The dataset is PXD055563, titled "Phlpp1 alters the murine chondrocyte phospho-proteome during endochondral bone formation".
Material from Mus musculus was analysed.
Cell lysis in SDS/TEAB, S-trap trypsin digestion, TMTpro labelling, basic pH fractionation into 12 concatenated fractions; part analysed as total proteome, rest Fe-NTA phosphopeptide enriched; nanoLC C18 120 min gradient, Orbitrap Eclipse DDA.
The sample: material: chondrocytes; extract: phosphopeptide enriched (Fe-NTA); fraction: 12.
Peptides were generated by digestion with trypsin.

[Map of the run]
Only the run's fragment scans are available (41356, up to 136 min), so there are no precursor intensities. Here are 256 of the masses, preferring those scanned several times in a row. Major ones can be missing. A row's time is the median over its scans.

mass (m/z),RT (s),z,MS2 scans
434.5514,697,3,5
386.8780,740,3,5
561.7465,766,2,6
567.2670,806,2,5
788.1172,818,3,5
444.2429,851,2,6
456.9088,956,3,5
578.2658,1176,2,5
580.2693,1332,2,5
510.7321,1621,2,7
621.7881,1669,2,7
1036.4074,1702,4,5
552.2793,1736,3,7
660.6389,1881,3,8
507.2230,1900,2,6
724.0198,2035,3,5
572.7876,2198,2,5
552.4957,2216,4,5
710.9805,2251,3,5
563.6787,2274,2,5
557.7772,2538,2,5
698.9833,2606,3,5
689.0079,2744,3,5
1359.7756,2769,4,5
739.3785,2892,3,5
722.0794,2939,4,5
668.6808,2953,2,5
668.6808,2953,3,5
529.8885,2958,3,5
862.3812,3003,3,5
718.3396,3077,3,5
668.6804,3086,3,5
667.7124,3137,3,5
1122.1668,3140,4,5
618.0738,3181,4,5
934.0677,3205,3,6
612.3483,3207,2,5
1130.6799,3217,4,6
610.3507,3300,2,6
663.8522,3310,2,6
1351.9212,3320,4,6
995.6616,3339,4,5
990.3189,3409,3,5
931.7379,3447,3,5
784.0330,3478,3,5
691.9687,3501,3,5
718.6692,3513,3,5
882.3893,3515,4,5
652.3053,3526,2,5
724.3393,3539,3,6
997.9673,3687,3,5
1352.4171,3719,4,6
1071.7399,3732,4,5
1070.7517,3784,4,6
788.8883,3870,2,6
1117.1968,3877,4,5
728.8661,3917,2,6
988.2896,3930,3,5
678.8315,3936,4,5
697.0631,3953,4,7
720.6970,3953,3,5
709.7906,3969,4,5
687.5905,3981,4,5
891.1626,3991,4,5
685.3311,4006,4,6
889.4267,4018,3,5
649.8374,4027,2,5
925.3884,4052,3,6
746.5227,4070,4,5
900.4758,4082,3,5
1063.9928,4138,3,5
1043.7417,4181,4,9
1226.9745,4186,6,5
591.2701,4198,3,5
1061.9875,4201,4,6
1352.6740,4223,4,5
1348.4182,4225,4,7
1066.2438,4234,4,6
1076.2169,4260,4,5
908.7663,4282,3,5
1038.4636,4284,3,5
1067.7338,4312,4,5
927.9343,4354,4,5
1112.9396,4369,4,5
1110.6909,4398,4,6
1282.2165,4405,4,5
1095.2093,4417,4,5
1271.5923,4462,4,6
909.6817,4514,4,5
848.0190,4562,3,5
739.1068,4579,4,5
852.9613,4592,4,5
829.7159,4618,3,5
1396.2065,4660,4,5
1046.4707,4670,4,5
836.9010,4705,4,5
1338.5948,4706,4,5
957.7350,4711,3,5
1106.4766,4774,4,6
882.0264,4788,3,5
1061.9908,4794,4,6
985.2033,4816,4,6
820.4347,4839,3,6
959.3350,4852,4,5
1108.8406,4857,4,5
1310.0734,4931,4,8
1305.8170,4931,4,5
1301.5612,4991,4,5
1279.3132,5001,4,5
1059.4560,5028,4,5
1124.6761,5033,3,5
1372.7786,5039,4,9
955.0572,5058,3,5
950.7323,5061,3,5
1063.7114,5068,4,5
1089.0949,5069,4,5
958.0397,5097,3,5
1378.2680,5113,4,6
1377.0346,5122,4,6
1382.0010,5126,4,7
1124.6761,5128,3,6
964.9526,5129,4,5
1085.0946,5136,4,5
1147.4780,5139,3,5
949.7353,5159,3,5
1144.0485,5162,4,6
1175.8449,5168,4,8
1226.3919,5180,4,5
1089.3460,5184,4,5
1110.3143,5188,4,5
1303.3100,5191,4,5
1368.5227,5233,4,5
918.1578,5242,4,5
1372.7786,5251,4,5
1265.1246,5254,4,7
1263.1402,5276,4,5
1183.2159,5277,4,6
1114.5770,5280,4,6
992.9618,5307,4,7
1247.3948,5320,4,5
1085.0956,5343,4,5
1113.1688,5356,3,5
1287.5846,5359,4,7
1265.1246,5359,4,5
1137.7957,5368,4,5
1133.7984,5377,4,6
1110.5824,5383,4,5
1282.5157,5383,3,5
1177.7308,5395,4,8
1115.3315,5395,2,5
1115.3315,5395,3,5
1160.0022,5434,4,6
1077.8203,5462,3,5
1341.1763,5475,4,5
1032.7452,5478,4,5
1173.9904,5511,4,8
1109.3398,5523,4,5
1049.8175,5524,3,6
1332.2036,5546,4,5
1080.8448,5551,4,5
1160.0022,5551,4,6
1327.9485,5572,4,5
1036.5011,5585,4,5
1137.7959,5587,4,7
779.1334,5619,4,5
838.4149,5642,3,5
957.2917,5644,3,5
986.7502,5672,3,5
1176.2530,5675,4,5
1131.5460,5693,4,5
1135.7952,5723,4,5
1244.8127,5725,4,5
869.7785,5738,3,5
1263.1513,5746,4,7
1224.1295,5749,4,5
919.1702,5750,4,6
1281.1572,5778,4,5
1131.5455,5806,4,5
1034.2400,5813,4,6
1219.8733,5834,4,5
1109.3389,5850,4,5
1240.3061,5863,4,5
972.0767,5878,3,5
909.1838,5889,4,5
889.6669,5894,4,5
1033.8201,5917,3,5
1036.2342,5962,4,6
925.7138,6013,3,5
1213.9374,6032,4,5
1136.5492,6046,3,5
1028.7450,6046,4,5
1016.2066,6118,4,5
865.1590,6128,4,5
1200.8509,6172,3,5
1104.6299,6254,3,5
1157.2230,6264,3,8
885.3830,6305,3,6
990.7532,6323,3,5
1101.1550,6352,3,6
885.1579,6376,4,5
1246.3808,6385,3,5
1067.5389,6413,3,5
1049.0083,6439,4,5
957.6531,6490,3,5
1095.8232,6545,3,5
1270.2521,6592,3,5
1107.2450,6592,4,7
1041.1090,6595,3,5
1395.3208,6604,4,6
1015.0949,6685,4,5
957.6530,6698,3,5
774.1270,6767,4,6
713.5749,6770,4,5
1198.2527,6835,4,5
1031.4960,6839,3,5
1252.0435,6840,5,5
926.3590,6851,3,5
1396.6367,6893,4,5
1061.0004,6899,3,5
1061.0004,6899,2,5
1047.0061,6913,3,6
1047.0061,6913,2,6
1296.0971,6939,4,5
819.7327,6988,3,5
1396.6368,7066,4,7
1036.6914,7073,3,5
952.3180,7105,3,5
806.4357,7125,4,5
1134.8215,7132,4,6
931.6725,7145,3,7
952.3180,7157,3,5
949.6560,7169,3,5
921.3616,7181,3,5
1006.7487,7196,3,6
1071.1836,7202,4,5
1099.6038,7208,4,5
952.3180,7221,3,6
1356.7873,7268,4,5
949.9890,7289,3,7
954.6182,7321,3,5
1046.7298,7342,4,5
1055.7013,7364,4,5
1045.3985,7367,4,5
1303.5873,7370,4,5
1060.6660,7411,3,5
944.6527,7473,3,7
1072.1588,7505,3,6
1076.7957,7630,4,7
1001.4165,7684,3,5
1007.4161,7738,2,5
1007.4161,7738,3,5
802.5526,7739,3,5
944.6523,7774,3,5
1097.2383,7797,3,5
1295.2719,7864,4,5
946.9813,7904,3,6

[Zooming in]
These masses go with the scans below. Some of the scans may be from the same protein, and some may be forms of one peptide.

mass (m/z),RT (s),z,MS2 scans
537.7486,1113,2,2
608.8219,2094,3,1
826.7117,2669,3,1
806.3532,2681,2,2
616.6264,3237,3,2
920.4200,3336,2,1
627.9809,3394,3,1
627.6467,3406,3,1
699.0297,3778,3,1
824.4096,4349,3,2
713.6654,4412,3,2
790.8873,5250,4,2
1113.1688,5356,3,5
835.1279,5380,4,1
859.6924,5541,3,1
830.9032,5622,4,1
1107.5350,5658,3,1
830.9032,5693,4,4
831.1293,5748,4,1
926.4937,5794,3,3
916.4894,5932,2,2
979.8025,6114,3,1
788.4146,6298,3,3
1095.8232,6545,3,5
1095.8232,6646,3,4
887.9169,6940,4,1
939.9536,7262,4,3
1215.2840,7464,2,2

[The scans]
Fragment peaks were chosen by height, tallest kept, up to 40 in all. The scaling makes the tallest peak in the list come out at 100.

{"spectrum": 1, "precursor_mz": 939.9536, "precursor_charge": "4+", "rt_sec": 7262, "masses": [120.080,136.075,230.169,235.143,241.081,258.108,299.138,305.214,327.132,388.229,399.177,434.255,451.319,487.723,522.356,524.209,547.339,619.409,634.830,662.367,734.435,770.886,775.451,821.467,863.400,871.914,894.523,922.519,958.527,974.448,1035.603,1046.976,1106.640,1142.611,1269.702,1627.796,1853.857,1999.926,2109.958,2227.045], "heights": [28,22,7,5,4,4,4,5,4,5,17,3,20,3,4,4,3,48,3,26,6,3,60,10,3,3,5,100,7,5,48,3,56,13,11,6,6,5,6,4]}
Best match: [+304.2071]-ELDLFLAYYVQEQDSGQSGS[+79.9663]PSHSDPAK[+304.2071]
P(correct): 98%
Source protein: Nuclear factor 1 B-type (Nfib, P97863)
Identified fragments:
- 120.080: immonium F
- 136.075: immonium Y
- 258.108: internal QE
- 299.138: internal YY-CO
- 305.214: tag ion
- 327.132: internal YY
- 434.255: b1
- 451.319: y1
- 522.356: y2
- 524.209: internal PSHSD
- 547.339: b2
- 619.409: y3
- 634.830: y10-H3PO4++
- 662.367: b3
- 734.435: y4
- 770.886: y13-H3PO4++
- 775.451: b4
- 821.467: y5
- 871.914: y15-H3PO4++
- 894.523: a5
- 922.519: b5
- 958.527: y6
- 1035.603: b6
- 1106.640: b7
- 1142.611: y8
- 1269.702: b8
- 1627.796: y14-H3PO4
- 1999.926: y17-H3PO4
- 2227.045: y19-H3PO4

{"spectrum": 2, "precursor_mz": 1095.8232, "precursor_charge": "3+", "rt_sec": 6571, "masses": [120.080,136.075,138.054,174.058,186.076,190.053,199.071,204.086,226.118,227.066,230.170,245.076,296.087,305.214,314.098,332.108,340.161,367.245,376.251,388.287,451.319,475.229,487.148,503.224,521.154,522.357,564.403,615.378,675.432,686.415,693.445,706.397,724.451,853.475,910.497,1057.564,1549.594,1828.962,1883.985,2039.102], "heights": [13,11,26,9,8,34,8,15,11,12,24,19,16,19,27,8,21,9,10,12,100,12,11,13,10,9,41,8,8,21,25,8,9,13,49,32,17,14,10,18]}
Best match: [+42.0106]-M[+15.9949]EDSMDM[+15.9949]DMSPLRPQNYLFGC[+57.0215]ELK[+304.2071]
P(correct): 20%
Alternative assignments: [+42.0106]-M[+15.9949]EDSM[+15.9949]DMDMSPLRPQNYLFGC[+57.0215]ELK[+304.2071] 20%; [+42.0106]-M[+15.9949]EDSMDMDM[+15.9949]SPLRPQNYLFGC[+57.0215]ELK[+304.2071] 15%; [+42.0106]-MEDSMDM[+15.9949]DM[+15.9949]SPLRPQNYLFGC[+57.0215]ELK[+304.2071] 15%
Source protein: Nucleophosmin (Npm1, Q61937), if the peptide is right
Identified fragments for the leading candidate:
- 120.080: immonium F
- 136.075: immonium Y
- 190.053: b1
- 226.118: internal PQ
- 227.066: internal ED-H2O
- 245.076: internal ED
- 305.214: tag ion
- 314.098: internal EDS-H2O
- 332.108: internal EDS
- 340.161: internal PQN
- 367.245: internal PLR
- 451.319: y1
- 503.224: internal PQNY
- 521.154: b4
- 564.403: y2
- 675.432: y3-H2O
- 693.445: y3
- 706.397: internal PLRPQN
- 853.475: y4
- 910.497: y5
- 1057.564: y6
- 1549.594: b13-CH4SO
- 1828.962: y12
- 2039.102: y14

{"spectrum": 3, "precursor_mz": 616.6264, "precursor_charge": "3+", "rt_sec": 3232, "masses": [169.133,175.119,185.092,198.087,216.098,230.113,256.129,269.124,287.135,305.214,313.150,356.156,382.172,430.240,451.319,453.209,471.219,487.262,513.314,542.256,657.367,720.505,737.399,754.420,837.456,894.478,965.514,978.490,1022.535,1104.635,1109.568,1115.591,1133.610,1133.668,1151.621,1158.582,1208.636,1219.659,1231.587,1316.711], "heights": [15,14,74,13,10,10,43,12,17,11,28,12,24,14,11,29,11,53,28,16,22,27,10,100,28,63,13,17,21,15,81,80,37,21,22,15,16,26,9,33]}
Best match: [+42.0106]-AAAGSAAVSGAGT[+79.9663]PVAGPTGR
P(correct): 99%
Source protein: SNARE-associated protein Snapin (Snapin, Q9Z266)
Identified fragments:
- 175.119: y1
- 185.092: b2
- 198.087: internal AGS-H2O
- 216.098: internal AGS
- 230.113: internal SAA
- 256.129: b3
- 287.135: internal AAGS
- 313.150: b4
- 382.172: b5-H2O
- 430.240: y4
- 453.209: b6-H2O
- 471.219: b6
- 487.262: y5
- 542.256: b7
- 657.367: y7
- 737.399: y8-NH3
- 754.420: y8
- 837.456: y9-H3PO4
- 894.478: y10-H3PO4
- 965.514: y11-H3PO4
- 1022.535: y12-H3PO4
- 1109.568: y13-H3PO4
- 1208.636: y14-H3PO4

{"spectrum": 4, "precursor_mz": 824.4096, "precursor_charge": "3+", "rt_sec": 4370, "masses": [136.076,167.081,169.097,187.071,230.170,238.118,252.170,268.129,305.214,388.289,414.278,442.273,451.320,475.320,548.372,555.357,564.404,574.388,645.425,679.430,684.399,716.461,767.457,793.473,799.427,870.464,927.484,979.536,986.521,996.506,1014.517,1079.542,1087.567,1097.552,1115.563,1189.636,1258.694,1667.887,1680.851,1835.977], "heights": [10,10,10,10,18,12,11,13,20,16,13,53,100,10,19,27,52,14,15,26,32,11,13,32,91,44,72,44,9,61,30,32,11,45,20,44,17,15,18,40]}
Best match: [+304.2071]-HLEDAGSTPS[+79.9663]IGENDLK[+304.2071]
P(correct): 85%
Source protein: Rapamycin-insensitive companion of mTOR (Rictor, Q6QI06)
Identified fragments:
- 187.071: internal DA
- 305.214: tag ion
- 414.278: a1
- 442.273: b1
- 451.320: y1
- 555.357: b2
- 564.404: y2
- 679.430: y3
- 684.399: b3
- 793.473: y4
- 799.427: b4
- 870.464: b5
- 927.484: b6
- 979.536: y6
- 986.521: a7
- 996.506: b7-H2O
- 1014.517: b7
- 1087.567: a8
- 1097.552: b8-H2O
- 1115.563: b8
- 1258.694: y9-H3PO4

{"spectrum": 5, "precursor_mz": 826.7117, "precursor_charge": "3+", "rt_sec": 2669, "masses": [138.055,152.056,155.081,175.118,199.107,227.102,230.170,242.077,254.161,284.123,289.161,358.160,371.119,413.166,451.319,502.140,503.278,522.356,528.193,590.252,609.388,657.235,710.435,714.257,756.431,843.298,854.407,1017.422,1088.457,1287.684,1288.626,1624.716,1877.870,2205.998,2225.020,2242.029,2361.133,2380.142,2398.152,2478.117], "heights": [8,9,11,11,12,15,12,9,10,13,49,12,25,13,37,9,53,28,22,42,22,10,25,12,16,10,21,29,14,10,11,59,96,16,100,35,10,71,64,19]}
Best match: [+304.2071]-ES[+79.9663]PRPPAAAEAPAGSDGEDGGR
P(correct): 90%
Source protein: La-related protein 1 (Larp1, Q6ZQ58)
Identified fragments:
- 175.118: y1
- 289.161: y3
- 503.278: b2-H3PO4
- 590.252: y6
- 756.431: b4-H3PO4
- 854.407: b4
- 1017.422: y11
- 1088.457: y12
- 1624.716: y18
- 1877.870: y20
- 2478.117: precursor

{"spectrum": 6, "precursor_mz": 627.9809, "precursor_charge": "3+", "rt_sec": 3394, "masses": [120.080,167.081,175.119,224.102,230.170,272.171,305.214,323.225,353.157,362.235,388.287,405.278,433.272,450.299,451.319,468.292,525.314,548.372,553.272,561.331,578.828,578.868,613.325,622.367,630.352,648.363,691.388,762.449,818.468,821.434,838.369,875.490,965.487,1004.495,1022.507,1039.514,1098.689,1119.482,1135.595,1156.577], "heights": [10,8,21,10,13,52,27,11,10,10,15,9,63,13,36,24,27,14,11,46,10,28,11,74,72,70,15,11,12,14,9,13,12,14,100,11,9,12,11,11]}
Best match: [+304.2071]-QQSLGGSES[+79.9663]PGPVPR selected as M+2
P(correct): 98%
Source protein: FHF complex subunit HOOK-interacting protein 1B (Fhip1b, Q3U2I3)
Identified fragments:
- 175.119: y1
- 272.171: y2
- 305.214: tag ion
- 405.278: a1
- 433.272: b1
- 468.292: y4
- 525.314: y5
- 561.331: b2
- 622.367: y6
- 630.352: b3-H2O
- 648.363: b3
- 691.388: y7-H3PO4
- 818.468: b5
- 875.490: b6
- 1119.482: y11

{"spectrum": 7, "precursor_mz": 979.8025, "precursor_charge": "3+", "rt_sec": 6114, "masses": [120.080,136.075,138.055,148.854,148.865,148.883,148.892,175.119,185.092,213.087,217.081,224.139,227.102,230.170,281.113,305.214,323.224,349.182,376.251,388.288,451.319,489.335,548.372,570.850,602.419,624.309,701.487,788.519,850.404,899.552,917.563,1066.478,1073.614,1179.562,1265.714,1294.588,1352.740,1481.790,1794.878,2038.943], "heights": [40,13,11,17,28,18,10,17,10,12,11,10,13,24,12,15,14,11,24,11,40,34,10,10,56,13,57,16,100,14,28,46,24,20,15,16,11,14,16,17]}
Best match: [+304.2071]-AILVSES[+79.9663]SIETEDLSEPEFQSSR
P(correct): 50%
Alternative assignments: [+304.2071]-AILVSESS[+79.9663]IETEDLSEPEFQSSR 35%; [+304.2071]-AILVSESSIET[+79.9663]EDLSEPEFQSSR 10%
Source protein: KICSTOR complex protein SZT2 (Szt2, A2A9C3)
Identified fragments for the leading candidate:
- 120.080: immonium F
- 175.119: y1
- 217.081: internal SE
- 227.102: internal EP
- 305.214: tag ion
- 349.182: y3
- 376.251: b1
- 489.335: b2
- 602.419: b3
- 624.309: y5
- 701.487: b4
- 788.519: b5
- 850.404: y7
- 899.552: b6-H2O
- 917.563: b6
- 1066.478: y9
- 1073.614: b8-H3PO4
- 1179.562: y10
- 1294.588: y11

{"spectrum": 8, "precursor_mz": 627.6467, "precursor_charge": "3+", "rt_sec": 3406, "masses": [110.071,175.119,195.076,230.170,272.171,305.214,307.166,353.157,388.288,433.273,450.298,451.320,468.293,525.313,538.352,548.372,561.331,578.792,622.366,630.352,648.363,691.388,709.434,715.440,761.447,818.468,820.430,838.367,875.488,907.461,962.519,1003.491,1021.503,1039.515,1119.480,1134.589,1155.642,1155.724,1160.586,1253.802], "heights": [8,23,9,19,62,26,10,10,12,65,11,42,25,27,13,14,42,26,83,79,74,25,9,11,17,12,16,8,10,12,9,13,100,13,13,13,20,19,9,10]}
Best match: [+304.2071]-QQSLGGSES[+79.9663]PGPVPR selected as M+1
P(correct): 99%
Source protein: FHF complex subunit HOOK-interacting protein 1B (Fhip1b, Q3U2I3)
Identified fragments:
- 175.119: y1
- 272.171: y2
- 305.214: tag ion
- 433.273: b1
- 468.293: y4
- 525.313: y5
- 561.331: b2
- 622.366: y6
- 630.352: b3-H2O
- 648.363: b3
- 691.388: y7-H3PO4
- 761.447: b4
- 818.468: b5
- 820.430: y8-H3PO4
- 875.488: b6
- 907.461: y9-H3PO4
- 962.519: b7
- 1021.503: y11-H3PO4
- 1119.480: y11
- 1134.589: y12-H3PO4
- 1160.586: b9-H3PO4

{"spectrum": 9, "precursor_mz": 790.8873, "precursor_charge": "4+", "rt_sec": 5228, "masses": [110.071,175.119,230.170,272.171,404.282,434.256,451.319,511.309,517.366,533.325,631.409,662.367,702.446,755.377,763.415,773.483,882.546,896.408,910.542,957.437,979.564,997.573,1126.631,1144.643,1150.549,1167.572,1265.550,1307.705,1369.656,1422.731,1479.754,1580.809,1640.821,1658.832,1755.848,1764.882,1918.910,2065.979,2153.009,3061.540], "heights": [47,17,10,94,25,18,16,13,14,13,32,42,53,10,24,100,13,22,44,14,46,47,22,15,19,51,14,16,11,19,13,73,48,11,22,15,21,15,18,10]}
Best match: [+304.2071]-VINAAHSFYN[+0.9840]GTTTLPIS[+79.9663]DEDRTPR
P(correct): 90%
Source protein: GMP synthase [glutamine-hydrolyzing] (Gmps, Q3THK7)
Identified fragments:
- 110.071: immonium H
- 175.119: y1
- 272.171: y2
- 404.282: b1
- 511.309: y4-H2O
- 517.366: b2
- 631.409: b3
- 702.446: b4
- 755.377: y6-H2O
- 773.483: b5
- 882.546: a6
- 910.542: b6
- 957.437: y8-H3PO4
- 979.564: b7-H2O
- 997.573: b7
- 1126.631: b8-H2O
- 1144.643: b8
- 1167.572: y10-H3PO4
- 1265.550: y10
- 1307.705: b9
- 1422.731: b10
- 1479.754: b11
- 1580.809: b12
- 1640.821: y15-H3PO4
- 1755.848: y16-H3PO4
- 1764.882: b14-H2O
- 1918.910: y17-H3PO4
- 2065.979: y18-H3PO4
- 2153.009: y19-H3PO4

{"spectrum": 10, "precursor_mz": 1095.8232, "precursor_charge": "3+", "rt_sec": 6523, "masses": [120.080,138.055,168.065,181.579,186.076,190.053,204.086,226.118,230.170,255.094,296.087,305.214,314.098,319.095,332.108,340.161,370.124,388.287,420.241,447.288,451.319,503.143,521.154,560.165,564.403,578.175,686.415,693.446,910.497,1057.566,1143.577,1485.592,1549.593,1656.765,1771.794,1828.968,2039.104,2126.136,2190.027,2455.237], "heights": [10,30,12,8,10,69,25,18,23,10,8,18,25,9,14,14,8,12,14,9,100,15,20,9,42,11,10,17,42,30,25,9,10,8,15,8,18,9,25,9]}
Best match: [+42.0106]-M[+15.9949]EDSMDM[+15.9949]DMSPLRPQNYLFGC[+57.0215]ELK[+304.2071]
P(correct): 45%
Alternative assignments: [+42.0106]-M[+15.9949]EDSMDMDM[+15.9949]SPLRPQNYLFGC[+57.0215]ELK[+304.2071] 25%; [+42.0106]-M[+15.9949]EDSM[+15.9949]DMDMSPLRPQNYLFGC[+57.0215]ELK[+304.2071] 15%
Source protein: Nucleophosmin (Npm1, Q61937)
Identified fragments for the leading candidate:
- 120.080: immonium F
- 190.053: b1
- 226.118: internal PQ
- 305.214: tag ion
- 314.098: internal EDS-H2O
- 319.095: b2
- 332.108: internal EDS
- 340.161: internal PQN
- 370.124: b3-CH4SO
- 451.319: y1
- 503.143: b4-H2O
- 521.154: b4
- 564.403: y2
- 693.446: y3
- 910.497: y5
- 1057.566: y6
- 1549.593: b13-CH4SO
- 1828.968: y12
- 2039.104: y14
- 2126.136: y15
- 2455.237: y18-CH4SO

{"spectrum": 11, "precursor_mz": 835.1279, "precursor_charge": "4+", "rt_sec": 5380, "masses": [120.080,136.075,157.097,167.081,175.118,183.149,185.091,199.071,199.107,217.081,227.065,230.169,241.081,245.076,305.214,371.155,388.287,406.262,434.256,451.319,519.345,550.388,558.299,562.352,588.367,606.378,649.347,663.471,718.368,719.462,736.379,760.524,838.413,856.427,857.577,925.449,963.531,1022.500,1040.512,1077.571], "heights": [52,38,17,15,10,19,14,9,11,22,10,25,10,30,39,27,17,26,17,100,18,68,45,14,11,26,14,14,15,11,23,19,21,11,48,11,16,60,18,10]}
Best match: [+304.2071]-TISIDENM[+15.9949]EPSPTGDFYPS[+79.9663]PNSPAAGSR
P(correct): 50%
Alternative assignments: [+304.2071]-TISIDENM[+15.9949]EPSPTGDFYPSPNS[+79.9663]PAAGSR 30%
Source protein: Nuclear factor 1 B-type (Nfib, P97863), if the peptide is right
Identified fragments for the leading candidate:
- 120.080: immonium F
- 136.075: immonium Y
- 175.118: y1
- 305.214: tag ion
- 371.155: internal PTGD
- 406.262: b1
- 519.345: b2
- 558.299: y6
- 588.367: b3-H2O
- 606.378: b3
- 719.462: b4
- 838.413: y9-H2O
- 856.427: y9
- 925.449: y10-H3PO4
- 963.531: b6
- 1022.500: y11-H3PO4
- 1077.571: b7

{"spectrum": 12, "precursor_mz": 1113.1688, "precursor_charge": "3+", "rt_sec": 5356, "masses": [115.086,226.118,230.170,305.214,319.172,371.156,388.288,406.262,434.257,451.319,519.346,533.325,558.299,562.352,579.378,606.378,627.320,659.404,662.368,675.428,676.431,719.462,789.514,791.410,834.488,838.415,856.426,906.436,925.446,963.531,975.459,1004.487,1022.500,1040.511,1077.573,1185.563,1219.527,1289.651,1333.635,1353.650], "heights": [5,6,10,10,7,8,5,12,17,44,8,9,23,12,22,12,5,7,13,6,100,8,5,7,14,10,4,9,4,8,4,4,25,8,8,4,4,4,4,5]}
Best match: [+304.2071]-TISIDENM[+15.9949]EPSPTGDFYPSPNS[+79.9663]PAAGSR
P(correct): 95%
Source protein: Nuclear factor 1 B-type (Nfib, P97863)
Identified fragments:
- 305.214: tag ion
- 319.172: y3
- 371.156: internal PTGD
- 406.262: b1
- 519.346: b2
- 558.299: y6
- 606.378: b3
- 627.320: y7-H3PO4
- 719.462: b4
- 834.488: b5
- 838.415: y9-H3PO4
- 925.446: y10-H3PO4
- 963.531: b6
- 1022.500: y11-H3PO4
- 1077.573: b7
- 1185.563: y12-H3PO4
- 1289.651: b9-CH4SO
- 1353.650: b9

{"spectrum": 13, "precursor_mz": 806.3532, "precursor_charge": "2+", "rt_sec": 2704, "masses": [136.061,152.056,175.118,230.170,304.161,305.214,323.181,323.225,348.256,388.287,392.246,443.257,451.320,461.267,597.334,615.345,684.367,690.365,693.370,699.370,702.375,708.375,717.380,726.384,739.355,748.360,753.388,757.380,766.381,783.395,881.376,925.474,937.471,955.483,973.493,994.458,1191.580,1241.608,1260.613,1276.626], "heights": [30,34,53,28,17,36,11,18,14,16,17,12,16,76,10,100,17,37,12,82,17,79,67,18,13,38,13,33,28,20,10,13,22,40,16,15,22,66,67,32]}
Best match: [+304.2071]-SS[+79.9663]PSSS[+79.9663]PTLER
P(correct): 65%
Alternative assignments: [+304.2071]-SS[+79.9663]PSS[+79.9663]SPTLER 25%; [+304.2071]-SS[+79.9663]PS[+79.9663]SSPTLER 10%
Source protein: Protocadherin 18 (Pcdh18, Q8VHR0)
Identified fragments for the leading candidate:
- 175.118: y1
- 304.161: y2
- 305.214: tag ion
- 392.246: b1
- 461.267: b2-H3PO4
- 597.334: y5-H2O
- 615.345: y5
- 684.367: y6-H3PO4
- 955.483: y9-H3PO4

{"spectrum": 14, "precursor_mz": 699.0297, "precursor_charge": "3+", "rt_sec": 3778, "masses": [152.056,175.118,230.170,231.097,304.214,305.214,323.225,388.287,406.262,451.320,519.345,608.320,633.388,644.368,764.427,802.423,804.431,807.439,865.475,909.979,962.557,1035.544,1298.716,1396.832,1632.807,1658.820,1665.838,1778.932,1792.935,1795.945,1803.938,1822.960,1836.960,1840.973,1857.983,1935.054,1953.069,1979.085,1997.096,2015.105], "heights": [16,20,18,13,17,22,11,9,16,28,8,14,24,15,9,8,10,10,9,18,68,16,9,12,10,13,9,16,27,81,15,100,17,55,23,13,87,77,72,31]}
Best match: [+304.2071]-TLNMTTS[+79.9663]PEEK[+304.2071]R
P(correct): 85%
Alternative assignments: [+304.2071]-TLNMTT[+79.9663]SPEEK[+304.2071]R 10%
Source protein: GMP synthase [glutamine-hydrolyzing] (Gmps, Q3THK7)
Identified fragments for the leading candidate:
- 175.118: y1
- 304.214: y2++
- 305.214: tag ion
- 406.262: b1
- 519.345: b2
- 633.388: b3
- 764.427: b4
- 865.475: b5
- 962.557: y5
- 1035.544: b7-H3PO4

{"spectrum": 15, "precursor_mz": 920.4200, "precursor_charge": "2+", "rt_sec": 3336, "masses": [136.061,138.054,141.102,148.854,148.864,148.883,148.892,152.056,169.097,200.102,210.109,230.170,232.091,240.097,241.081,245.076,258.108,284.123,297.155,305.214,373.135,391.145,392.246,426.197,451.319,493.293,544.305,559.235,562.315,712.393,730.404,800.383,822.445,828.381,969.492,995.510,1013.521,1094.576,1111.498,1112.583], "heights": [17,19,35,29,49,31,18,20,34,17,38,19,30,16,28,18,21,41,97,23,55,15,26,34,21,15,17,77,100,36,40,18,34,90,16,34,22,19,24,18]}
Best match: [+304.2071]-STS[+79.9663]PAPADVAPAQED
P(correct): 99%
Source protein: Ras GTPase-activating protein-binding protein 1 (G3bp1, P97855)
Identified fragments:
- 245.076: y2-H2O
- 284.123: internal PAD
- 297.155: internal PAQ
- 305.214: tag ion
- 373.135: y3-H2O
- 391.145: y3
- 392.246: b1
- 426.197: internal PAQE
- 493.293: b2
- 559.235: y5
- 562.315: b3-H3PO4
- 730.404: b5-H3PO4
- 800.383: a5
- 828.381: b5
- 1013.521: b8-H3PO4
- 1111.498: b8
- 1112.583: b9-H3PO4

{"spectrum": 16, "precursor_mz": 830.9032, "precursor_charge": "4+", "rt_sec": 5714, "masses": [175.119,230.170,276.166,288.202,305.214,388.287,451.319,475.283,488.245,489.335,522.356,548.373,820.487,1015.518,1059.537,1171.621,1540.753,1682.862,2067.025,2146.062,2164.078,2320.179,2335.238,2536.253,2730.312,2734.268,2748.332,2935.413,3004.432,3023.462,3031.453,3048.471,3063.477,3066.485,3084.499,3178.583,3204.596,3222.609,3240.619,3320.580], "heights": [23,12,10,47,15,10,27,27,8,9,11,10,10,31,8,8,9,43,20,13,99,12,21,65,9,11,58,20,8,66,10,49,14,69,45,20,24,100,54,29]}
Best match: [+304.2071]-TS[+79.9663]PDSERPPASEPVWERPWSVEEIR
P(correct): 60%
Alternative assignments: [+304.2071]-T[+79.9663]SPDSERPPASEPVWERPWSVEEIR 30%
Source protein: WASH complex subunit 2 (Washc2, Q6PGL7)
Identified fragments for the leading candidate:
- 175.119: y1
- 288.202: y2
- 305.214: tag ion
- 475.283: b2-H3PO4
- 1015.518: y8
- 1059.537: b7-H3PO4
- 1171.621: y9
- 1540.753: b12-H3PO4
- 1682.862: y13
- 2067.025: y17
- 2146.062: y18-H2O
- 2164.078: y18
- 2320.179: y19
- 2536.253: y21
- 2730.312: y23-H2O
- 2748.332: y23
- 2935.413: b23-H3PO4
- 3048.471: b24-H3PO4
- 3320.580: precursor

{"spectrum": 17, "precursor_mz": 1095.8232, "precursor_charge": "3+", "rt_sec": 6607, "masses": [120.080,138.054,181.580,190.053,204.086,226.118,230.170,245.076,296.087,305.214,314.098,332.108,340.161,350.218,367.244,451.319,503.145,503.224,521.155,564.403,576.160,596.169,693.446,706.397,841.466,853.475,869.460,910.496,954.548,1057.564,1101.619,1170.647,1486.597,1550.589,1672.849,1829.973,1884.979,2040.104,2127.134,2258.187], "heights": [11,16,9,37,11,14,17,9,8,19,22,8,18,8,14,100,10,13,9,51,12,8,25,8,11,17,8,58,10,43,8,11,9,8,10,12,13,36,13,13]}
Best match: [+42.0106]-M[+15.9949]EDSMDMDM[+15.9949]SPLRPQNYLFGC[+57.0215]ELK[+304.2071]
P(correct): 35%
Alternative assignments: [+42.0106]-M[+15.9949]EDSMDM[+15.9949]DMSPLRPQNYLFGC[+57.0215]ELK[+304.2071] 35%; [+42.0106]-M[+15.9949]EDSM[+15.9949]DMDMSPLRPQNYLFGC[+57.0215]ELK[+304.2071] 20%
Source protein: Nucleophosmin (Npm1, Q61937)
Identified fragments for the leading candidate:
- 120.080: immonium F
- 190.053: b1
- 226.118: internal PQ
- 245.076: internal ED
- 305.214: tag ion
- 314.098: internal EDS-H2O
- 332.108: internal EDS
- 340.161: internal PQN
- 367.244: internal PLR
- 451.319: y1
- 503.145: b4-H2O
- 503.224: internal PQNY
- 521.155: b4
- 564.403: y2
- 693.446: y3
- 706.397: internal PLRPQN
- 853.475: y4
- 910.496: y5
- 1057.564: y6
- 1170.647: y7

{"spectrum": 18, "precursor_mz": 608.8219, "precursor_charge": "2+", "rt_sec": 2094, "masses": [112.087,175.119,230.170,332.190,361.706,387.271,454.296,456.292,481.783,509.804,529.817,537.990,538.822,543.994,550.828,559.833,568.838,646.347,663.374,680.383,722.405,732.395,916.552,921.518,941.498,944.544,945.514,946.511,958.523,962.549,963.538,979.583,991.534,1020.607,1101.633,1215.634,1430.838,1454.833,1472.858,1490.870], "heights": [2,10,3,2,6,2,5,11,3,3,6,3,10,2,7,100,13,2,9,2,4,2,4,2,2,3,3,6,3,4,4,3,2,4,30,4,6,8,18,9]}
Best match: [+304.2071]-RSDS[+79.9663]LVR
P(correct): 95%
Source protein: FHF complex subunit HOOK-interacting protein 1B (Fhip1b, Q3U2I3) (or a close relative)
Identified fragments:
- 112.087: immonium R-NH3
- 175.119: y1
- 387.271: y3
- 456.292: y4-H3PO4
- 559.833: precursor-H3PO4++
- 646.347: b3-NH3
- 663.374: b3
- 732.395: b4-H3PO4
- 944.544: b6-H3PO4

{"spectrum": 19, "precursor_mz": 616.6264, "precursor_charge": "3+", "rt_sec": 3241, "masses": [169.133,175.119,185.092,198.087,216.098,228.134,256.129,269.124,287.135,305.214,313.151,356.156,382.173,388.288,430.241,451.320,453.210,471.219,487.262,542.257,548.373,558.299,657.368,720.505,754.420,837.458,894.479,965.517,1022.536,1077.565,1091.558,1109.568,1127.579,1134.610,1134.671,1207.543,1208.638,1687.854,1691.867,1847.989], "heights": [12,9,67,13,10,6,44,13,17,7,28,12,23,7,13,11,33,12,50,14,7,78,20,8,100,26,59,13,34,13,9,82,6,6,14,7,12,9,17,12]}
The same precursor as scan 3 and at about the same time. The peaks in common include that scan's b4, b6, b7, y1, y4, y5, y7 and y8.
Best match: [+42.0106]-AAAGSAAVSGAGT[+79.9663]PVAGPTGR
P(correct): 99%
Source protein: SNARE-associated protein Snapin (Snapin, Q9Z266)
Identified fragments:
- 175.119: y1
- 185.092: b2
- 198.087: internal AGS-H2O
- 216.098: internal AGS
- 228.134: a3
- 256.129: b3
- 287.135: internal AAGS
- 313.151: b4
- 382.173: b5-H2O
- 430.241: y4
- 453.210: b6-H2O
- 471.219: b6
- 487.262: y5
- 542.257: b7
- 558.299: y6
- 657.368: y7
- 754.420: y8
- 837.458: y9-H3PO4
- 894.479: y10-H3PO4
- 965.517: y11-H3PO4
- 1022.536: y12-H3PO4
- 1109.568: y13-H3PO4
- 1207.543: y13
- 1208.638: y14-H3PO4

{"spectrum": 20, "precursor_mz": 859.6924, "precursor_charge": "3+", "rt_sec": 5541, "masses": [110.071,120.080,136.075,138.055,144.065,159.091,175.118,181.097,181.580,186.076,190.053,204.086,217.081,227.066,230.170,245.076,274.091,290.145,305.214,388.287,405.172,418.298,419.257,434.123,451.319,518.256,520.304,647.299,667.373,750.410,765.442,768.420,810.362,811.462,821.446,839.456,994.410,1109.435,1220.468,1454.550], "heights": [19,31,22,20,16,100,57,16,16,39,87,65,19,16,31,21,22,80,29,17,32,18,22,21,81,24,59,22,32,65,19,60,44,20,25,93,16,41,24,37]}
Best match: [+304.2071]-NTFTAWSEEDS[+79.9663]DYEIDDR
P(correct): 99%
Source protein: La-related protein 1 (Larp1, Q6ZQ58)
Identified fragments:
- 120.080: immonium F
- 136.075: immonium Y
- 159.091: immonium W
- 175.118: y1
- 217.081: internal SE
- 227.066: internal ED-H2O
- 245.076: internal ED
- 290.145: y2
- 305.214: tag ion
- 405.172: y3
- 419.257: b1
- 518.256: y4
- 520.304: b2
- 647.299: y5
- 667.373: b3
- 750.410: b4-H2O
- 768.420: b4
- 810.362: y6
- 811.462: a5
- 821.446: b5-H2O
- 839.456: b5
- 994.410: y8-H3PO4
- 1109.435: y9-H3PO4
- 1454.550: y12-H3PO4

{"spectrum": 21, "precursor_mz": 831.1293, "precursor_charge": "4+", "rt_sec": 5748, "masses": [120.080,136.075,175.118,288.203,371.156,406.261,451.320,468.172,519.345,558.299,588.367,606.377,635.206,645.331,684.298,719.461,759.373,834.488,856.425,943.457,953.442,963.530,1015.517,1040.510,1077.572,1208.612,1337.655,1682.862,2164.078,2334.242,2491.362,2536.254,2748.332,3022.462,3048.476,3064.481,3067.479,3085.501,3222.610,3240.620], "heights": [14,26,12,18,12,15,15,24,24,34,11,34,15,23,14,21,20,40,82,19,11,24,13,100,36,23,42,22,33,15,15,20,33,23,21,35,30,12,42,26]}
Compared with scan 12, the neutral mass is about 16.00 Da lighter. Shared peaks include scan 12's b1, b2, b3, b4, b5, b6, b7 and y6. Moved by the same mass: that scan's b9 to 1337.655.
Best match: [+304.2071]-TISIDENMEPS[+79.9663]PTGDFYPSPNSPAAGSR
P(correct): 85%
Alternative assignments: [+304.2071]-TISIDENMEPSPT[+79.9663]GDFYPSPNSPAAGSR 10%
Source protein: Nuclear factor 1 B-type (Nfib, P97863)
Identified fragments for the leading candidate:
- 120.080: immonium F
- 136.075: immonium Y
- 175.118: y1
- 371.156: internal PTGD
- 406.261: b1
- 519.345: b2
- 558.299: y6
- 588.367: b3-H2O
- 606.377: b3
- 635.206: internal PS[+79.9663]PTGD
- 645.331: y7
- 719.461: b4
- 759.373: y8
- 834.488: b5
- 856.425: y9
- 943.457: y10
- 963.530: b6
- 1040.510: y11
- 1077.572: b7
- 1208.612: b8
- 1337.655: b9

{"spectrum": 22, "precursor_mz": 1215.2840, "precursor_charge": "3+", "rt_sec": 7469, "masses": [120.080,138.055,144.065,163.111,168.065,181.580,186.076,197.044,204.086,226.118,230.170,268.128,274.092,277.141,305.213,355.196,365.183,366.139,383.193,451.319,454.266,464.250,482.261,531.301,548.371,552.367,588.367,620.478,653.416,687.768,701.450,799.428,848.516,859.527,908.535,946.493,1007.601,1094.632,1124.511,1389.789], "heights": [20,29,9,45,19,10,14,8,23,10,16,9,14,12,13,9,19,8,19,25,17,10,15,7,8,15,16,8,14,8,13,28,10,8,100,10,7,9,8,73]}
Best match: [+304.2071]-TS[+79.9663]LLFEDDAESGSSLFGLPPTSVPSATTK[+304.2071] selected as M+1
P(correct): 70%
Alternative assignments: [+304.2071]-T[+79.9663]SLLFEDDAESGSSLFGLPPTSVPSATTK[+304.2071] selected as M+1 20%
Source protein: WASH complex subunit 2 (Washc2, Q6PGL7)
Identified fragments for the leading candidate:
- 120.080: immonium F
- 305.213: tag ion
- 355.196: internal VPSA
- 383.193: internal PPTS
- 451.319: y1
- 482.261: internal PPTSV
- 552.367: y2
- 588.367: b3-H3PO4
- 653.416: y3
- 701.450: b4-H3PO4
- 799.428: b4
- 848.516: b5-H3PO4
- 908.535: y6
- 946.493: b5
- 1007.601: y7
- 1094.632: y8
- 1389.789: y11

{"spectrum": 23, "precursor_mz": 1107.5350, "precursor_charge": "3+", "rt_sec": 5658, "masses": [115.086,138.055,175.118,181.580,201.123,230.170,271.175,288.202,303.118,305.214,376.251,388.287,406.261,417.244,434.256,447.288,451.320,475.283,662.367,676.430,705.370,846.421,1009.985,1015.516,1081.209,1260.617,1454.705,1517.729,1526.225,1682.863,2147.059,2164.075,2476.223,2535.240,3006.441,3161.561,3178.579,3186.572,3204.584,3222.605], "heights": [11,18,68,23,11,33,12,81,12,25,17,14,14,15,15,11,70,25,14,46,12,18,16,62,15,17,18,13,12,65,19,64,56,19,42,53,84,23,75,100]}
Best match: [+304.2071]-TSPDS[+79.9663]ERPPASEPVWERPWSVEEIR
P(correct): 70%
Alternative assignments: [+304.2071]-TS[+79.9663]PDSERPPASEPVWERPWSVEEIR 15%
Source protein: WASH complex subunit 2 (Washc2, Q6PGL7)
Identified fragments for the leading candidate:
- 175.118: y1
- 271.175: y2-NH3
- 288.202: y2
- 305.214: tag ion
- 406.261: b1
- 417.244: y3
- 475.283: b2-H2O
- 705.370: b4
- 1015.516: y8
- 1682.863: y13
- 2147.059: y18-NH3
- 2164.075: y18

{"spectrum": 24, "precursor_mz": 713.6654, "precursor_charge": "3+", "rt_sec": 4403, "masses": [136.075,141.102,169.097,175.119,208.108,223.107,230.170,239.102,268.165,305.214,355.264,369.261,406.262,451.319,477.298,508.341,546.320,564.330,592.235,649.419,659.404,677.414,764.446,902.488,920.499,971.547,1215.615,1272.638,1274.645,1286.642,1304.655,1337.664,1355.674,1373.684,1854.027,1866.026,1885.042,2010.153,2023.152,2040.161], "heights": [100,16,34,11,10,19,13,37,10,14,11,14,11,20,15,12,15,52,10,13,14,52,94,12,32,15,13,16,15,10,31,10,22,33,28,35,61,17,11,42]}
Best match: [+304.2071]-TASISSS[+79.9663]PSEGTPAVGSYG
P(correct): 55%
Alternative assignments: [+304.2071]-TASISS[+79.9663]SPSEGTPAVGSYG 20%; [+304.2071]-TASISSSPSEGT[+79.9663]PAVGSYG 10%
Source protein: La-related protein 1 (Larp1, Q6ZQ58)
Identified fragments for the leading candidate:
- 136.075: immonium Y
- 141.102: internal PA-CO
- 169.097: internal PA
- 239.102: y2
- 268.165: internal PAV
- 305.214: tag ion
- 406.262: b1
- 477.298: b2
- 546.320: b3-H2O
- 564.330: b3
- 649.419: a4
- 659.404: b4-H2O
- 677.414: b4
- 764.446: b5
- 920.499: b7-H3PO4

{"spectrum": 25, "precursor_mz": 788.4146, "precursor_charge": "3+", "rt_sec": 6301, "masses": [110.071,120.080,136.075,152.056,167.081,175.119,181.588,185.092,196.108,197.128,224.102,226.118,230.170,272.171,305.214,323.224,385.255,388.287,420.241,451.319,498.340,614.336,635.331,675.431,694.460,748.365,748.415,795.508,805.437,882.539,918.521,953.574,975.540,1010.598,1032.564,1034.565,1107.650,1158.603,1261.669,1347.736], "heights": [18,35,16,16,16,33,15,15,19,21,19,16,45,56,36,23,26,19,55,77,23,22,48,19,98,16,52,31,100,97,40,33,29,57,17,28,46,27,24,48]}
Best match: [+304.2071]-DGTGLGLGGGS[+79.9663]PGASTPVLLPR
P(correct): 99%
Source protein: FHF complex subunit HOOK-interacting protein 1B (Fhip1b, Q3U2I3)
Identified fragments:
- 175.119: y1
- 197.128: internal PV
- 226.118: internal PGA
- 272.171: y2
- 305.214: tag ion
- 385.255: y3
- 420.241: b1
- 498.340: y4
- 635.331: b4
- 694.460: y6
- 748.415: b5
- 795.508: y7
- 805.437: b6
- 882.539: y8
- 918.521: b7
- 953.574: y9
- 975.540: b8
- 1010.598: y10
- 1032.564: b9
- 1107.650: y11
- 1158.603: b11-H3PO4
- 1347.736: y15-H3PO4

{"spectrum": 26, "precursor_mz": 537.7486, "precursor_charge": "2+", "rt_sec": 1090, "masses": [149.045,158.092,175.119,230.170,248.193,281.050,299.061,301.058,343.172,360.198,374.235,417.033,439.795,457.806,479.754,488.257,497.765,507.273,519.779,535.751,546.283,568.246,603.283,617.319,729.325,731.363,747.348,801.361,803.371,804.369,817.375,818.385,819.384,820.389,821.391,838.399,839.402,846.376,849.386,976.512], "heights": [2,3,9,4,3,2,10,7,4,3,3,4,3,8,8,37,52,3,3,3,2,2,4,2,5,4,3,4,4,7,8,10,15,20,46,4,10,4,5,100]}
Best match: [+304.2071]-S[+79.9663]DGAGGAR
P(correct): 99%
Source protein: La-related protein 1 (Larp1, Q6ZQ58)
Identified fragments:
- 158.092: y1-NH3
- 175.119: y1
- 343.172: y4-NH3
- 360.198: y4
- 488.257: y6
- 546.283: b3-H3PO4
- 603.283: y7
- 617.319: b4-H3PO4
- 731.363: b6-H3PO4

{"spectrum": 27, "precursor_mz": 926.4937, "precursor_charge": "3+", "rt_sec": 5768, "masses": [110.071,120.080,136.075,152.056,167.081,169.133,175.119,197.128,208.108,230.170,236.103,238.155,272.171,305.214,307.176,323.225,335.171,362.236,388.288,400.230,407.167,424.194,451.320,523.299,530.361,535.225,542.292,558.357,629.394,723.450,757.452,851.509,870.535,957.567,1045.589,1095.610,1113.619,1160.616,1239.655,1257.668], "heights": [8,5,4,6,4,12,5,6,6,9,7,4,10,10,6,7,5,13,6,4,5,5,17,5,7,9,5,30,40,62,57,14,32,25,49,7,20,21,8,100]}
Best match: [+304.2071]-GPVAQLSS[+79.9663]SPVLPN[+0.9840]GHQPLLQPR
P(correct): 90%
Source protein: WASH complex subunit 2 (Washc2, Q6PGL7)
Identified fragments:
- 110.071: immonium H
- 169.133: internal PV-CO
- 175.119: y1
- 197.128: internal PV
- 272.171: y2
- 305.214: tag ion
- 362.236: b1
- 400.230: y3
- 407.167: internal PN[+0.9840]GH
- 523.299: y9++
- 530.361: a3
- 535.225: internal PN[+0.9840]GHQ
- 558.357: b3
- 629.394: b4
- 723.450: y6
- 757.452: b5
- 851.509: y7
- 870.535: b6
- 957.567: b7
- 1045.589: y9
- 1113.619: b9-H3PO4
- 1160.616: y10
- 1257.668: y11

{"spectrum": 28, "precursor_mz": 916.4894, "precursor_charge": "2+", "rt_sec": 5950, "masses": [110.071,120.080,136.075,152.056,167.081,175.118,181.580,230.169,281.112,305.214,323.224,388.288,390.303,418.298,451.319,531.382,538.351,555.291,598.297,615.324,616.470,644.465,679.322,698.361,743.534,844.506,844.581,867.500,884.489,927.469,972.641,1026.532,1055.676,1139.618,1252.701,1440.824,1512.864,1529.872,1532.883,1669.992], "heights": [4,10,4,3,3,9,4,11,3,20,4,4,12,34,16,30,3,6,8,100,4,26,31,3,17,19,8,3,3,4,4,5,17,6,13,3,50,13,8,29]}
Best match: [+304.2071]-ILIVTQT[+79.9663]PPYM[+15.9949]R
P(correct): 99%
Source protein: La-related protein 1 (Larp1, Q6ZQ58)
Identified fragments:
- 136.075: immonium Y
- 175.118: y1
- 305.214: tag ion
- 390.303: a1
- 418.298: b1
- 531.382: b2
- 615.324: y5-CH4SO
- 616.470: a3
- 644.465: b3
- 679.322: y5
- 743.534: b4
- 844.581: b5
- 867.500: precursor-H3PO4++
- 884.489: precursor-CH4SO++
- 972.641: b6
- 1055.676: b7-H3PO4

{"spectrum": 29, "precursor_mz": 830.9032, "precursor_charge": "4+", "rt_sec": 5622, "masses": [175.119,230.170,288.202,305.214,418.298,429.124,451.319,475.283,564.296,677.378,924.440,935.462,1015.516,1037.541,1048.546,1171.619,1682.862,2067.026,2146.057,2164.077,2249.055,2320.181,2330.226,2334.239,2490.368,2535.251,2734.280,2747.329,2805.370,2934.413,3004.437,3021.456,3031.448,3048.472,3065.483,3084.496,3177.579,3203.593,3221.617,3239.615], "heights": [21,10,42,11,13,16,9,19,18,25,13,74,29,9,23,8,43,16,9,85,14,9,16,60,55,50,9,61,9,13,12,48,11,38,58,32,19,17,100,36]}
Best match: [+304.2071]-TS[+79.9663]PDSERPPASEPVWERPWSVEEIR
P(correct): 65%
Alternative assignments: [+304.2071]-T[+79.9663]SPDSERPPASEPVWERPWSVEEIR 25%
Source protein: WASH complex subunit 2 (Washc2, Q6PGL7)
Identified fragments for the leading candidate:
- 175.119: y1
- 288.202: y2
- 305.214: tag ion
- 475.283: b2-H3PO4
- 1015.516: y8
- 1171.619: y9
- 1682.862: y13
- 2067.026: y17
- 2146.057: y18-H2O
- 2164.077: y18
- 2320.181: y19
- 3048.472: b24-H3PO4

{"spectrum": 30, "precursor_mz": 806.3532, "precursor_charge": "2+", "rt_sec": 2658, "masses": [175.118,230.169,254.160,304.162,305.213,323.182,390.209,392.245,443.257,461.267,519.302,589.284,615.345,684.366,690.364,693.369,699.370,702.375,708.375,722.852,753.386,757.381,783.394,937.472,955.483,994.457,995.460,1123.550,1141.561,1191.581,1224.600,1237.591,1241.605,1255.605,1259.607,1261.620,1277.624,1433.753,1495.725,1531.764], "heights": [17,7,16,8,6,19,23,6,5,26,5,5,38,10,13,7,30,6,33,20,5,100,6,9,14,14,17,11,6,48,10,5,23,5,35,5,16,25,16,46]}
Best match: [+304.2071]-SS[+79.9663]PSSS[+79.9663]PTLER
P(correct): 45%
Alternative assignments: [+304.2071]-SS[+79.9663]PSS[+79.9663]SPTLER 30%; [+304.2071]-SS[+79.9663]PS[+79.9663]SSPTLER 20%
Source protein: Protocadherin 18 (Pcdh18, Q8VHR0)
Identified fragments for the leading candidate:
- 175.118: y1
- 304.162: y2
- 305.213: tag ion
- 392.245: b1
- 461.267: b2-H3PO4
- 615.345: y5
- 684.366: y6-H3PO4
- 955.483: y9-H3PO4

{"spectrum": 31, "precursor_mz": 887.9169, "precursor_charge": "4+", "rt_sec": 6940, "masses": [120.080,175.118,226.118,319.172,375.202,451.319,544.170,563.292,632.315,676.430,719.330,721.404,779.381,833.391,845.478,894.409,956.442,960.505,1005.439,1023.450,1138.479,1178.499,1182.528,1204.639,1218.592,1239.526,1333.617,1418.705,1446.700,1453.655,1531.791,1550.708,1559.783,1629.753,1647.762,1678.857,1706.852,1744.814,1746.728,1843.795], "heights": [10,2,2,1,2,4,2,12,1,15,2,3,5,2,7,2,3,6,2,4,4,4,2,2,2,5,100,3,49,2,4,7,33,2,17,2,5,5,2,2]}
Best match: [+304.2071]-RTPADDEEDILFPPPTLTDEDFS[+79.9663]PFGSR
P(correct): 99%
Source protein: WASH complex subunit 2 (Washc2, Q6PGL7)
Identified fragments:
- 120.080: immonium F
- 175.118: y1
- 319.172: y3
- 563.292: y5
- 632.315: y6-H3PO4
- 779.381: y7-H3PO4
- 845.478: b5
- 894.409: y8-H3PO4
- 960.505: b6
- 1023.450: y9-H3PO4
- 1138.479: y10-H3PO4
- 1218.592: b8
- 1239.526: y11-H3PO4
- 1333.617: b9
- 1418.705: a10
- 1446.700: b10
- 1453.655: y13-H3PO4
- 1531.791: a11
- 1550.708: y14-H3PO4
- 1559.783: b11
- 1647.762: y15-H3PO4
- 1678.857: a12
- 1706.852: b12
- 1744.814: y16-H3PO4

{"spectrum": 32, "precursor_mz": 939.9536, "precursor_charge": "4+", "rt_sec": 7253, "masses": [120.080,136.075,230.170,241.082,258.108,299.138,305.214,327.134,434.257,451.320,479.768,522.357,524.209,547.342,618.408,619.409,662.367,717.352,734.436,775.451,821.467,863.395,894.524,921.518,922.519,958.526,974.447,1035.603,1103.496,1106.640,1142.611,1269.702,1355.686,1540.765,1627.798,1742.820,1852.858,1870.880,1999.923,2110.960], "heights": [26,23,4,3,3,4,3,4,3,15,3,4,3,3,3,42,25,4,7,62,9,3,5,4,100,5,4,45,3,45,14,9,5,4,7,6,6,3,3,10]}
Same precursor as scan 1 and at about the same time. Shared peaks include scan 1's b8, y1, y2, y3, y4, y5, y6 and y8.
Best match: [+304.2071]-ELDLFLAYYVQEQDSGQSGS[+79.9663]PSHSDPAK[+304.2071]
P(correct): 70%
Alternative assignments: [+304.2071]-ELDLFLAYYVQEQDSGQS[+79.9663]GSPSHSDPAK[+304.2071] 25%
Source protein: Nuclear factor 1 B-type (Nfib, P97863)
Identified fragments for the leading candidate:
- 120.080: immonium F
- 136.075: immonium Y
- 258.108: internal QE
- 299.138: internal YY-CO
- 305.214: tag ion
- 327.134: internal YY
- 434.257: b1
- 451.320: y1
- 479.768: y6++
- 522.357: y2
- 524.209: internal PSHSD
- 547.342: b2
- 619.409: y3
- 662.367: b3
- 734.436: y4
- 775.451: b4
- 821.467: y5
- 863.395: y14++
- 894.524: a5
- 922.519: b5
- 958.526: y6
- 1035.603: b6
- 1106.640: b7
- 1142.611: y8
- 1269.702: b8
- 1355.686: y11-H3PO4
- 1540.765: y13-H3PO4
- 1627.798: y14-H3PO4
- 1742.820: y15-H3PO4
- 1870.880: y16-H3PO4
- 1999.923: y17-H3PO4

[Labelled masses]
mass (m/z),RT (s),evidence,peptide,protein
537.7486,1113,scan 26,[+304.2071]-S[+79.9663]DGAGGAR,Larp1
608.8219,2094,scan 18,[+304.2071]-RSDS[+79.9663]LVR,Fhip1b (or a close relative)
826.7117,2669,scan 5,[+304.2071]-ES[+79.9663]PRPPAAAEAPAGSDGEDGGR,Larp1
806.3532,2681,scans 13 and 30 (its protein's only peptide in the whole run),[+304.2071]-SS[+79.9663]PSSS[+79.9663]PTLER (site uncertain),Pcdh18 (rests on one peptide)
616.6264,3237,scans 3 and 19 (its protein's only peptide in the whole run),[+42.0106]-AAAGSAAVSGAGT[+79.9663]PVAGPTGR,Snapin (rests on one peptide)
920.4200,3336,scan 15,[+304.2071]-STS[+79.9663]PAPADVAPAQED,G3bp1
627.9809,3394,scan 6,[+304.2071]-QQSLGGSES[+79.9663]PGPVPR selected as M+2,Fhip1b
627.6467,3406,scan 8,[+304.2071]-QQSLGGSES[+79.9663]PGPVPR selected as M+1,Fhip1b
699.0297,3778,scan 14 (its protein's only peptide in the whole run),[+304.2071]-TLNMTTS[+79.9663]PEEK[+304.2071]R (site uncertain),Gmps (rests on one peptide)
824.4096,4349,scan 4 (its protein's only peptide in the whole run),[+304.2071]-HLEDAGSTPS[+79.9663]IGENDLK[+304.2071],Rictor (rests on one peptide)
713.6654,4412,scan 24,[+304.2071]-TASISSS[+79.9663]PSEGTPAVGSYG (site uncertain),Larp1
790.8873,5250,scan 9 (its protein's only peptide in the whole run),[+304.2071]-VINAAHSFYN[+0.9840]GTTTLPIS[+79.9663]DEDRTPR,Gmps (rests on one peptide)
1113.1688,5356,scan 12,[+304.2071]-TISIDENM[+15.9949]EPSPTGDFYPSPNS[+79.9663]PAAGSR,Nfib
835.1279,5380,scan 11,[+304.2071]-TISIDENM[+15.9949]EPSPTGDFYPS[+79.9663]PNSPAAGSR (uncertain),"Nfib, if the peptide is right"
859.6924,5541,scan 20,[+304.2071]-NTFTAWSEEDS[+79.9663]DYEIDDR,Larp1
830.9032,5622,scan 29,[+304.2071]-TS[+79.9663]PDSERPPASEPVWERPWSVEEIR (site uncertain),Washc2
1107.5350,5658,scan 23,[+304.2071]-TSPDS[+79.9663]ERPPASEPVWERPWSVEEIR (site uncertain),Washc2
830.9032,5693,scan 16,[+304.2071]-TS[+79.9663]PDSERPPASEPVWERPWSVEEIR (site uncertain),Washc2
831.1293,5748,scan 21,[+304.2071]-TISIDENMEPS[+79.9663]PTGDFYPSPNSPAAGSR (site uncertain),Nfib
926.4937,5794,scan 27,[+304.2071]-GPVAQLSS[+79.9663]SPVLPN[+0.9840]GHQPLLQPR,Washc2
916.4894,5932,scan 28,[+304.2071]-ILIVTQT[+79.9663]PPYM[+15.9949]R,Larp1
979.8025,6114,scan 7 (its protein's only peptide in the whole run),[+304.2071]-AILVSES[+79.9663]SIETEDLSEPEFQSSR (site uncertain),Szt2 (rests on one peptide)
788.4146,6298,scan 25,[+304.2071]-DGTGLGLGGGS[+79.9663]PGASTPVLLPR,Fhip1b
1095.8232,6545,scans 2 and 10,[+42.0106]-M[+15.9949]EDSMDM[+15.9949]DMSPLRPQNYLFGC[+57.0215]ELK[+304.2071] (site uncertain),Npm1
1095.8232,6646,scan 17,[+42.0106]-M[+15.9949]EDSMDMDM[+15.9949]SPLRPQNYLFGC[+57.0215]ELK[+304.2071] (site uncertain),Npm1
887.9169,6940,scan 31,[+304.2071]-RTPADDEEDILFPPPTLTDEDFS[+79.9663]PFGSR,Washc2
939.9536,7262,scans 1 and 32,[+304.2071]-ELDLFLAYYVQEQDSGQSGS[+79.9663]PSHSDPAK[+304.2071],Nfib
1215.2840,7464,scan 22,[+304.2071]-TS[+79.9663]LLFEDDAESGSSLFGLPPTSVPSATTK[+304.2071] selected as M+1 (site uncertain),Washc2

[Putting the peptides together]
- Scans 1, 12, 21 and 32: 2 peptides of Nuclear factor 1 B-type (Nfib, P97863). These scans cover residues 175-202 and 274-301 of its 570 residues. Scan 11 may belong here too.
- Scans 5, 20, 24, 26 and 28: 5 peptides of La-related protein 1 (Larp1, Q6ZQ58). These scans cover residues 67-88, 302-309, 598-615, 620-631 and 822-840 of its 1072 residues.
- Scans 6, 8, 18 and 25: 3 peptides of FHF complex subunit HOOK-interacting protein 1B (Fhip1b, Q3U2I3). These scans cover residues 508-522, 852-858 and 890-911 of its 975 residues. 1 of the peptides could also come from a close relative.
- Scans 9 and 14: 2 peptides of GMP synthase [glutamine-hydrolyzing] (Gmps, Q3THK7). These scans cover residues 296-320 and 326-337 of its 693 residues.
- Scans 16, 22, 23, 27, 29 and 31: 4 peptides of WASH complex subunit 2 (Washc2, Q6PGL7). These scans cover residues 4-28, 321-348, 683-711 and 1059-1081 of its 1334 residues.